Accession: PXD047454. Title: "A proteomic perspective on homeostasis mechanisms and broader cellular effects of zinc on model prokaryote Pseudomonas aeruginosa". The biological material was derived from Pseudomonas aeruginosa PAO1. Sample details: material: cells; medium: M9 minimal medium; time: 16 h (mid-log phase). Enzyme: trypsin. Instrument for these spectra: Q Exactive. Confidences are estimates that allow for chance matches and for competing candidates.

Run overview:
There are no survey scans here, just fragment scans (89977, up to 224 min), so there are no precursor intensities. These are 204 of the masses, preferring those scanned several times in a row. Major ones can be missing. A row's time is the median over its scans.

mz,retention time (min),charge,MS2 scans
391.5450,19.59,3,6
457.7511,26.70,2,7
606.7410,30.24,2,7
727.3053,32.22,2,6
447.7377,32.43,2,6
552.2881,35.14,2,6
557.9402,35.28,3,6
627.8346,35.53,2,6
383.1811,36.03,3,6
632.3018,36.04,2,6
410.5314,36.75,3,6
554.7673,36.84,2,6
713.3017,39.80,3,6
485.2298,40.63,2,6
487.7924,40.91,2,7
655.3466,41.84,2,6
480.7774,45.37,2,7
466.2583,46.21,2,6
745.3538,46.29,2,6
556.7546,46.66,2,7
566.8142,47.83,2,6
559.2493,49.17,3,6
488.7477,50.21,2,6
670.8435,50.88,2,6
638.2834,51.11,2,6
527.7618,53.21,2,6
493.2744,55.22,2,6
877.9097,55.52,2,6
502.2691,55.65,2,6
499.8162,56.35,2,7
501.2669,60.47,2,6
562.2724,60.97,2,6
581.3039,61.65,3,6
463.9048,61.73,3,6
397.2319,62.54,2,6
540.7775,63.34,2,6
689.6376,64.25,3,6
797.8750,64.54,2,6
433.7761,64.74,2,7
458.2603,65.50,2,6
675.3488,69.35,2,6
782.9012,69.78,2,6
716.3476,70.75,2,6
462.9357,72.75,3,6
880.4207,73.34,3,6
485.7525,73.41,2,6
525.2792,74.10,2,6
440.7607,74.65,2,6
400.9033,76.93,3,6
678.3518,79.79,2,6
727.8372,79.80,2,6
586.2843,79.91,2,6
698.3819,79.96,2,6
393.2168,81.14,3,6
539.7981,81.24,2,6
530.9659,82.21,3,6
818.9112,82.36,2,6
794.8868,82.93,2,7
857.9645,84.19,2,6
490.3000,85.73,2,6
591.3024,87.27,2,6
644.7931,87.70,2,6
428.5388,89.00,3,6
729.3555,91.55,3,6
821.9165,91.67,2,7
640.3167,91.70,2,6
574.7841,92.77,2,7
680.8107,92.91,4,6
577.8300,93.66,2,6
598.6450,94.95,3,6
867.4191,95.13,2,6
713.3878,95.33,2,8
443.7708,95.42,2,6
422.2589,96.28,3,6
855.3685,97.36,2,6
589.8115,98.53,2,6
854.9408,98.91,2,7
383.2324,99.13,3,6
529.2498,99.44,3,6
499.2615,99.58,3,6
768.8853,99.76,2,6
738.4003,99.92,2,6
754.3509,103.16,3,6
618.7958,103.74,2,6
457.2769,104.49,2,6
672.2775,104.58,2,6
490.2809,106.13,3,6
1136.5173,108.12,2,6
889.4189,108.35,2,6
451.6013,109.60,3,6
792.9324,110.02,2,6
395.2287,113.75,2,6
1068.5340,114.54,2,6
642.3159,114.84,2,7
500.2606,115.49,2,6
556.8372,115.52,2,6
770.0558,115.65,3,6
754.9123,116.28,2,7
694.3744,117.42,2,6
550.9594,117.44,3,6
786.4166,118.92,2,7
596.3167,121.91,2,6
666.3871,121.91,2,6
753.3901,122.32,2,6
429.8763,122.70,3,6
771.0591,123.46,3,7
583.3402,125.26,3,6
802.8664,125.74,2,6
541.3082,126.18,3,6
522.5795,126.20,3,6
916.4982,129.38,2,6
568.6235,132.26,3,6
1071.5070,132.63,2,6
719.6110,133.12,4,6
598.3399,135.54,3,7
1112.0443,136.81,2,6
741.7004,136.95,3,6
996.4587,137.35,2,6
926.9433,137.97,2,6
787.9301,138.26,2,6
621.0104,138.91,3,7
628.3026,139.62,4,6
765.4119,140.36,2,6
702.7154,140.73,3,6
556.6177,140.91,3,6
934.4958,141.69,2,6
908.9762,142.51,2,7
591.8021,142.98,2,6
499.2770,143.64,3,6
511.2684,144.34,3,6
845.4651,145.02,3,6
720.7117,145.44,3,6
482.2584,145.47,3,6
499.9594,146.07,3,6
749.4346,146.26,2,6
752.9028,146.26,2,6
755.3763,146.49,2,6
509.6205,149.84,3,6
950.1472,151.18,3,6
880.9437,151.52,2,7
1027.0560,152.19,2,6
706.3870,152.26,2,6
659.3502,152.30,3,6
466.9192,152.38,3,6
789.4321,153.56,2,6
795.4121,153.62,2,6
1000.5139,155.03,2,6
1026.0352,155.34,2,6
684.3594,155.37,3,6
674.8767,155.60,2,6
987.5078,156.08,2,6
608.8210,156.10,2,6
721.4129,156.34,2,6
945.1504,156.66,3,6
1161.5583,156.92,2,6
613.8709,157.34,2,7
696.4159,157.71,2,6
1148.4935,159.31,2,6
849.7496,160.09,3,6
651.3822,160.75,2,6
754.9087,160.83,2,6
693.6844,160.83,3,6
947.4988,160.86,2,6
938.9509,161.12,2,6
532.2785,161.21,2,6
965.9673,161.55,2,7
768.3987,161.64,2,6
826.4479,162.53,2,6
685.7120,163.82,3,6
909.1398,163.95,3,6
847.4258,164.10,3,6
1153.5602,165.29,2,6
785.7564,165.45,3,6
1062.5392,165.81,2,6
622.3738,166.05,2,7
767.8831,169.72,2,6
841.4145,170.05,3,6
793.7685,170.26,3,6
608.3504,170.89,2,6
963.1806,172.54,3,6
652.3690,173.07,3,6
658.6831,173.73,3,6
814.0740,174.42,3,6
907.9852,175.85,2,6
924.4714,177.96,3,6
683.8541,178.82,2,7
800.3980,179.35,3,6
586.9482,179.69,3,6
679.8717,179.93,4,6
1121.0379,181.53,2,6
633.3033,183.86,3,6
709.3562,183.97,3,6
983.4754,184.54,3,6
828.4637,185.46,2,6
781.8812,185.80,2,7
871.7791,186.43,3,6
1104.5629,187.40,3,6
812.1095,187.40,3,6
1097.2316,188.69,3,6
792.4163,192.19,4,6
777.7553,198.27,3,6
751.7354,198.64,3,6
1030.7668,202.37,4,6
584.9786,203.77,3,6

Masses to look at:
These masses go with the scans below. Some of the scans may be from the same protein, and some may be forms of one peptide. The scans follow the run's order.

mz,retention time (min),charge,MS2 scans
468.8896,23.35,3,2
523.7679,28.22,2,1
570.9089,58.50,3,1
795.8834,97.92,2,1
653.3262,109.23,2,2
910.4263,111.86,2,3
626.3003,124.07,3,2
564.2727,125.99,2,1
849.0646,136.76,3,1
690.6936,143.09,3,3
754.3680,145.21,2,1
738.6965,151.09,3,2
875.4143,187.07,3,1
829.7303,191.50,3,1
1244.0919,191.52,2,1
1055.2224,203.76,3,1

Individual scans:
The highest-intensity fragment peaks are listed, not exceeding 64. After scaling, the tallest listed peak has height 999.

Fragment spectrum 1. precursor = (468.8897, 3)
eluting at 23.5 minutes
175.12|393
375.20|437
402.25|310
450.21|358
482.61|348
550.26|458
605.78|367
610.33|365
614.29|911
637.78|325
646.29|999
Assignment: LQRPDDTEM(+15.99)QR (confidence 0.75)
Protein: Peptidase M14 domain-containing protein (PA2831, Q9I012), if the peptide is right
Fragment matches: [(646.29, "y10(2+)"), (614.29, "y10-CH4SO(2+)"), (175.12, "y1"), (610.33, "b5"), (450.21, "y3"), (637.78, "y10-NH3(2+)")]

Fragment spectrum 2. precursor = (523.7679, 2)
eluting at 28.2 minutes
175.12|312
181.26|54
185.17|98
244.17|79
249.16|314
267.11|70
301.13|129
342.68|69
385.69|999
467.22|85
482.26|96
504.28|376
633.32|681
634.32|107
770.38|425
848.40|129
Assignment: LYHEETVR (confidence 0.99)
Protein: 33 kDa chaperonin (hslO, Q9HTZ6)
Fragment matches: [(385.69, "y6(2+)"), (633.32, "y5"), (770.38, "y6"), (504.28, "y4"), (249.16, "a2"), (175.12, "y1"), (301.13, "int(YH)"), (467.22, "y7(2+)"), (267.11, "int(HE)")]

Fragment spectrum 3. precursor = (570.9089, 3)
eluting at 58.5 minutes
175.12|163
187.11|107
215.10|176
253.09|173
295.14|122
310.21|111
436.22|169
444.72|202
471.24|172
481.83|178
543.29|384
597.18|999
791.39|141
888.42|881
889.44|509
Assignment: DHDDNPEPGTGWSGAR (confidence 0.90)
Protein: Peptidase M14 domain-containing protein (PA2831, Q9I012)
Fragment matches: [(597.18, "b5"), (888.42, "y9"), (444.72, "y9(2+)"), (253.09, "b2"), (175.12, "y1"), (791.39, "y8")]

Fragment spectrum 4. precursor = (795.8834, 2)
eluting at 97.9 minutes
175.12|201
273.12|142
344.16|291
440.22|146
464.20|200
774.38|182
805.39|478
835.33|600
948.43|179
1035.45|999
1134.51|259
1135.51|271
Assignment: SANALVSLGQADC(+57.02)ER (confidence 0.99)
Protein: 33 kDa chaperonin (hslO, Q9HTZ6)
Fragment matches: [(1035.45, "y9"), (835.33, "y7"), (344.16, "b4"), (1135.51, "y10+i"), (1134.51, "y10"), (175.12, "y1"), (464.20, "y3"), (948.43, "y8"), (273.12, "b3")]

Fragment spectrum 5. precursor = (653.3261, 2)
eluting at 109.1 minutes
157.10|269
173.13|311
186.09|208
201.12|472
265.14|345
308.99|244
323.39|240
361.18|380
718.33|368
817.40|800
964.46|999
Assignment: GVGQFVLEDEGR (confidence 0.90)
Protein: tRNA 2-selenouridine synthase (selU, Q9I382)
Fragment matches: [(964.46, "y8"), (817.40, "y7"), (361.18, "y3"), (718.33, "y6"), (157.10, "b2"), (186.09, "int(GQ)")]

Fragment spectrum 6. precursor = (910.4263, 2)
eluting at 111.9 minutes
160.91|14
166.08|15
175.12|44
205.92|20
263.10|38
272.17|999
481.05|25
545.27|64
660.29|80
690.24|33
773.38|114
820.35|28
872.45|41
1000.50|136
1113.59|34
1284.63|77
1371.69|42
Assignment: ADFDSGNIQVIDASDPR (confidence 0.99)
Protein: Peptidase M14 domain-containing protein (PA2831, Q9I012)
Fragment matches: [(272.17, "y2"), (1000.50, "y9"), (773.38, "y7"), (660.29, "y6"), (545.27, "y5"), (175.12, "y1"), (1371.69, "y13"), (872.45, "y8"), (263.10, "int(DF)"), (1113.59, "y10"), (690.24, "b7-NH3")]

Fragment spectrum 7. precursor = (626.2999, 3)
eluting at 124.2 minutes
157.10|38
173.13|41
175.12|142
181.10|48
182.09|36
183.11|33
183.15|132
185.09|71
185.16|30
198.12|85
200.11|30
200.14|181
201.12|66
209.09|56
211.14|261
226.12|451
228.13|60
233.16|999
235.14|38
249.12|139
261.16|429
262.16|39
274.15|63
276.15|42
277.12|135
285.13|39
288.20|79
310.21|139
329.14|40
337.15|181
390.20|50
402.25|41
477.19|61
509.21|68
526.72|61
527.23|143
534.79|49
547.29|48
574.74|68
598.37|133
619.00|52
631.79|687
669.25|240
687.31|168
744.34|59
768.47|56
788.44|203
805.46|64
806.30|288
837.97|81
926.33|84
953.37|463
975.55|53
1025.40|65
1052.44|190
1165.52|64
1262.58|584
Assignment: LFEPQPLVFHC(+57.02)SC(+57.02)SR (confidence 0.99)
Protein: 33 kDa chaperonin (hslO, Q9HTZ6)
Fragment matches: [(233.16, "a2"), (631.79, "y10(2+)"), (1262.58, "y10"), (953.37, "y7"), (226.12, "int(PQ)"), (261.16, "b2"), (806.30, "y6"), (211.14, "int(PL)"), (669.25, "y5"), (1052.44, "y8"), (687.31, "y11-NH3(2+)"), (175.12, "y1"), (310.21, "int(PLV)"), (249.12, "int(FE-CO)"), (277.12, "int(FE)"), (183.15, "int(PL-CO)"), (198.12, "int(PQ-CO)"), (509.21, "y4"), (574.74, "y9-NH3(2+)"), (1165.52, "y9"), (526.72, "y8(2+)"), (477.19, "y7(2+)"), (744.34, "y12(2+)"), (390.20, "b3"), (285.13, "int(FH)")]

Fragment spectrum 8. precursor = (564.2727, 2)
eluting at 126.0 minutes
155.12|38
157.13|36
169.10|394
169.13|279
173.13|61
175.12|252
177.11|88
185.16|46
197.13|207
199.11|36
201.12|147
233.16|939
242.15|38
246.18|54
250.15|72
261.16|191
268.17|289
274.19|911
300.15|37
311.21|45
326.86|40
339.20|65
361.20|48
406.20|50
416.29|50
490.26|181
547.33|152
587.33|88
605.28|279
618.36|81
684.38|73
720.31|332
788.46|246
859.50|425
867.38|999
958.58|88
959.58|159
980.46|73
Assignment: FLFDDTDVR (confidence 0.99)
Protein: 33 kDa chaperonin (hslO, Q9HTZ6)
Fragment matches: [(867.38, "y7"), (233.16, "a2"), (274.19, "y2"), (720.31, "y6"), (605.28, "y5"), (175.12, "y1"), (261.16, "b2"), (490.26, "y4"), (980.46, "y8")]

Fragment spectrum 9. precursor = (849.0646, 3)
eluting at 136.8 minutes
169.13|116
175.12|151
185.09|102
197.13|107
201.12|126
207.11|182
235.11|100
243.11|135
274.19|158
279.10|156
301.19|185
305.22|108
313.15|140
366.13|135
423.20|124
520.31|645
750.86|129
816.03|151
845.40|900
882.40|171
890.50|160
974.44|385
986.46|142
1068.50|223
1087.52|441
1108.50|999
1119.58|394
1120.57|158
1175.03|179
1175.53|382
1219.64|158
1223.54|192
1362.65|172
Assignment: VPSQYDADGLHFQLEPEESEVR (confidence 0.90)
Protein: Peptidase M14 domain-containing protein (PA2831, Q9I012)
Fragment matches: [(845.40, "y7"), (1087.52, "y9"), (974.44, "y8"), (1175.53, "y20(2+)+i"), (1223.54, "y21(2+)"), (1175.03, "y20(2+)"), (1362.65, "y11"), (274.19, "y2"), (175.12, "y1"), (313.15, "int(PSQ)"), (423.20, "y7(2+)"), (169.13, "a2"), (197.13, "b2")]

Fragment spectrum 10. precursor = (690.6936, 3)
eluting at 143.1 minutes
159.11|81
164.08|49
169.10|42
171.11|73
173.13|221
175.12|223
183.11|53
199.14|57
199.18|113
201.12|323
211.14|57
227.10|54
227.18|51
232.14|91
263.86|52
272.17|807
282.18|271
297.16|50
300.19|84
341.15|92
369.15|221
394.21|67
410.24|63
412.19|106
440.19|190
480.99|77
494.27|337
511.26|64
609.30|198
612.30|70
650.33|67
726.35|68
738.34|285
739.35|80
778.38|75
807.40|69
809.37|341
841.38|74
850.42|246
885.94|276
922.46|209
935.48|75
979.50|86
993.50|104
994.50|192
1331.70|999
Assignment: LSVASSGHPLQALAEDYVGR (confidence 0.99)
Protein: N5-carboxyaminoimidazole ribonucleotide synthase (purK, P72158)
Fragment matches: [(1331.70, "y12"), (809.37, "y7"), (494.27, "y4"), (201.12, "b2"), (738.34, "y6"), (885.94, "y17(2+)"), (282.18, "b3-H2O"), (850.42, "y16(2+)"), (175.12, "y1"), (173.13, "a2"), (369.15, "int(SSGH)"), (922.46, "y8"), (609.30, "y5"), (993.50, "y9"), (232.14, "y2"), (300.19, "b3"), (935.48, "y18(2+)"), (171.11, "int(VA)"), (410.24, "int(PLQA)"), (211.14, "int(PL)"), (183.11, "b2-H2O")]

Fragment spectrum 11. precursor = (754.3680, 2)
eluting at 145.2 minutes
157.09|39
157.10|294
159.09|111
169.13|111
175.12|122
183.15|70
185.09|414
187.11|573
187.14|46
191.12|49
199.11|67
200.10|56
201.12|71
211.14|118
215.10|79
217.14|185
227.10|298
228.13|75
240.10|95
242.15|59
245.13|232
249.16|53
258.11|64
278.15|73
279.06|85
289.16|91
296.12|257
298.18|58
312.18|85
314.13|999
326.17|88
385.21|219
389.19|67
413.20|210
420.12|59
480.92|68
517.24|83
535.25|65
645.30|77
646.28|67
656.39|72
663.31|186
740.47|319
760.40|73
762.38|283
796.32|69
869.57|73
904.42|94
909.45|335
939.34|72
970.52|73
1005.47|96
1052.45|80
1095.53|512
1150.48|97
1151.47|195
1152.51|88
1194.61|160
Assignment: SPEVWFVQQEMK (confidence 0.99)
Protein: Peptidase M14 domain-containing protein (PA2831, Q9I012)
Fragment matches: [(314.13, "b3"), (1095.53, "y8"), (185.09, "b2"), (909.45, "y7"), (227.10, "int(PE)"), (157.10, "a2"), (762.38, "y6"), (296.12, "b3-H2O"), (385.21, "a4"), (413.20, "b4"), (663.31, "y5"), (1194.61, "y9"), (159.09, "immonium W"), (240.10, "int(QE-H2O)"), (326.17, "int(PEV)"), (517.24, "y4-H2O"), (645.30, "y5-H2O"), (228.13, "int(VQ)"), (278.15, "y2"), (389.19, "y3-H2O"), (646.28, "y5-NH3"), (199.11, "int(PE-CO)"), (535.25, "y4"), (258.11, "int(QE)")]

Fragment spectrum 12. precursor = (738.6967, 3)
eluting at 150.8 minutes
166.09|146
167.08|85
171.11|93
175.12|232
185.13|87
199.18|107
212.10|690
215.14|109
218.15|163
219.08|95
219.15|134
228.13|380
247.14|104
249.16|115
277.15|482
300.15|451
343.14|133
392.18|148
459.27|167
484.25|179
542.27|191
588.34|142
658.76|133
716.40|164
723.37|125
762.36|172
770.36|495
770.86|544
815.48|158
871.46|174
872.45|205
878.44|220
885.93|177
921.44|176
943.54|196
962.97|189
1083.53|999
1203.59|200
Assignment: ADLYLVPNMNPDGAFHGNLR (confidence 0.90)
Protein: Peptidase M14 domain-containing protein (PA2831, Q9I012)
Fragment matches: [(1083.53, "y10"), (770.86, "y14(2+)+i"), (770.36, "y14(2+)"), (300.15, "b3"), (175.12, "y1"), (542.27, "y10(2+)"), (871.46, "y8"), (459.27, "y4"), (392.18, "int(DLY)"), (343.14, "int(PNM)")]

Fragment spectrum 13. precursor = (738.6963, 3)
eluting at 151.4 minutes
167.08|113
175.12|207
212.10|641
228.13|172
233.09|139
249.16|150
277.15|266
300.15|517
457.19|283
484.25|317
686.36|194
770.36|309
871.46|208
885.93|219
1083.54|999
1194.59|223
The same precursor as scan 12. The peaks in common include scan 12's b3, y1, y8, y10 and y14(2+).
Assignment: ADLYLVPNMNPDGAFHGNLR (confidence 0.90)
Protein: Peptidase M14 domain-containing protein (PA2831, Q9I012)
Fragment matches: [(1083.54, "y10"), (212.10, "int(PN)"), (300.15, "b3"), (770.36, "y14(2+)"), (457.19, "int(PNMN)"), (277.15, "int(LY)"), (871.46, "y8"), (175.12, "y1"), (228.13, "int(NL)"), (249.16, "int(LY-CO)")]

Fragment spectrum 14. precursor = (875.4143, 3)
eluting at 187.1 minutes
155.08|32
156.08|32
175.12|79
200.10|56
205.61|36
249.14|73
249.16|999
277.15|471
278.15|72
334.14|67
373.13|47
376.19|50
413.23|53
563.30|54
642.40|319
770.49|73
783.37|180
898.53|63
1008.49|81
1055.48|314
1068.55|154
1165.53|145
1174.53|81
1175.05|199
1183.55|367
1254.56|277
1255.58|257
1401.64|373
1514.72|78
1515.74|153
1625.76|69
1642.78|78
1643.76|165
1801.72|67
Assignment: YLFDASDVAQLFAGAGSQGPSETRH (confidence 0.90)
Protein: 33 kDa chaperonin (hslO, Q9HTZ6)
Fragment matches: [(249.16, "a2"), (277.15, "b2"), (1401.64, "y14"), (1183.55, "y12"), (1055.48, "y10"), (1254.56, "y13"), (783.37, "y7"), (1165.53, "y12-H2O"), (1174.53, "y23(2+)"), (1514.72, "y15"), (1642.78, "y16"), (1625.76, "y16-NH3"), (334.14, "int(FDA)"), (200.10, "int(AQ)"), (413.23, "y3"), (376.19, "int(LFD)"), (155.08, "int(GP)"), (156.08, "y1")]

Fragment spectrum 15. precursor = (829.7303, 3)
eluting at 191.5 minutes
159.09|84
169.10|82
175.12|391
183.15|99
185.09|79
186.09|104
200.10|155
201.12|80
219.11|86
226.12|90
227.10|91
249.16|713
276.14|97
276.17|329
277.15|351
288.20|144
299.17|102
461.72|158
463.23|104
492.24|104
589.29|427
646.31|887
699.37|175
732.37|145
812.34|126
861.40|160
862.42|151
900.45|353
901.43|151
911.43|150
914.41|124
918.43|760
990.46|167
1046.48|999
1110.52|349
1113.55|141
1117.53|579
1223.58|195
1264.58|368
Relative to scan 14, the neutral mass is about 137.05 Da lighter. The peaks in common include scan 14's b2. Moved by the same mass: scan 14's y7 to 646.31 (y6 here), y10 to 918.43 (y9 here), y12 to 1046.48 (y11 here), y13 to 1117.53 (y12 here), y14 to 1264.58 (y13 here).
Assignment: YLFDASDVAQLFAGAGSQGPSETR (confidence 0.99)
Protein: 33 kDa chaperonin (hslO, Q9HTZ6)
Fragment matches: [(1046.48, "y11"), (646.31, "y6"), (918.43, "y9"), (249.16, "a2"), (1117.53, "y12"), (589.29, "y5"), (175.12, "y1"), (1264.58, "y13"), (277.15, "b2"), (1110.52, "b10"), (276.17, "y2"), (1223.58, "b11"), (861.40, "y8"), (200.10, "int(AQ)"), (911.43, "b8"), (812.34, "b7"), (492.24, "y4"), (186.09, "int(QG)"), (299.17, "int(VAQ)"), (219.11, "int(FA)"), (185.09, "int(PS)")]

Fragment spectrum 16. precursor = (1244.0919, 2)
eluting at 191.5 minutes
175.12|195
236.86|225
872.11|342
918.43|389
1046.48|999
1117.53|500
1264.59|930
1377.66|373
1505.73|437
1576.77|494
The same neutral mass as scan 15, at another charge and at about the same time. The peaks in common include scan 15's y1, y9, y11, y12 and y13.
Assignment: YLFDASDVAQLFAGAGSQGPSETR (confidence 0.90)
Protein: 33 kDa chaperonin (hslO, Q9HTZ6)
Fragment matches: [(1046.48, "y11"), (1264.59, "y13"), (1117.53, "y12"), (1576.77, "y16"), (1505.73, "y15"), (918.43, "y9"), (175.12, "y1")]

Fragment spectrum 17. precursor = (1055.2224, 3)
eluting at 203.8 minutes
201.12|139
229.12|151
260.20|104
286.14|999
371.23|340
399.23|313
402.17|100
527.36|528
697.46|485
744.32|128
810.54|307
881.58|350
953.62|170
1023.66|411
Assignment: DLGIPTPDFADVQSQADLDAAAAAIGLPAVLK (confidence 0.90)
Protein: N5-carboxyaminoimidazole ribonucleotide synthase (purK, P72158)
Fragment matches: [(286.14, "b3"), (527.36, "y5"), (697.46, "y7"), (1023.66, "y11"), (881.58, "y9"), (371.23, "a4"), (399.23, "b4"), (810.54, "y8"), (229.12, "b2"), (201.12, "a2"), (260.20, "y2")]

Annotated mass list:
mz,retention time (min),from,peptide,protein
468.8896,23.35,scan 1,LQRPDDTEM(+15.99)QR (uncertain),"Peptidase M14 domain-containing protein (Q9I012), if the peptide is right"
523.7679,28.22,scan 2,LYHEETVR,hslO
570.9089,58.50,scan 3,DHDDNPEPGTGWSGAR,Peptidase M14 domain-containing protein (Q9I012)
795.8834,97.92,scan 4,SANALVSLGQADC(+57.02)ER,hslO
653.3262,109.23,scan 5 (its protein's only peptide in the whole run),GVGQFVLEDEGR,selU (rests on one peptide)
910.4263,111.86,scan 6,ADFDSGNIQVIDASDPR,Peptidase M14 domain-containing protein (Q9I012)
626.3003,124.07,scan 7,LFEPQPLVFHC(+57.02)SC(+57.02)SR,hslO
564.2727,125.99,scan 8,FLFDDTDVR,hslO
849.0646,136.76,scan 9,VPSQYDADGLHFQLEPEESEVR,Peptidase M14 domain-containing protein (Q9I012)
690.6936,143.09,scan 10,LSVASSGHPLQALAEDYVGR,purK
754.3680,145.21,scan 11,SPEVWFVQQEMK,Peptidase M14 domain-containing protein (Q9I012)
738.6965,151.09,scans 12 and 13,ADLYLVPNMNPDGAFHGNLR,Peptidase M14 domain-containing protein (Q9I012)
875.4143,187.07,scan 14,YLFDASDVAQLFAGAGSQGPSETRH,hslO
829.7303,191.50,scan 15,YLFDASDVAQLFAGAGSQGPSETR,hslO
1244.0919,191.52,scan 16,YLFDASDVAQLFAGAGSQGPSETR,hslO
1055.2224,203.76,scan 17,DLGIPTPDFADVQSQADLDAAAAAIGLPAVLK,purK

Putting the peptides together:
- Scans 2, 4, 7, 8, 14, 15 and 16: 6 peptides of 33 kDa chaperonin (hslO, Q9HTZ6). These scans cover residues 10-18, 214-236, 239-253 and 273-297 of its 297 residues.
- Scans 3, 6, 9, 11, 12 and 13: 5 peptides of Peptidase M14 domain-containing protein (PA2831, Q9I012). These scans cover residues 5-21, 85-106, 199-218, 238-249 and 340-355 of its 375 residues. Scan 1 may belong here too.
- Scans 10 and 17: 2 peptides of N5-carboxyaminoimidazole ribonucleotide synthase (purK, P72158). These scans cover residues 107-138 and 211-230 of its 360 residues.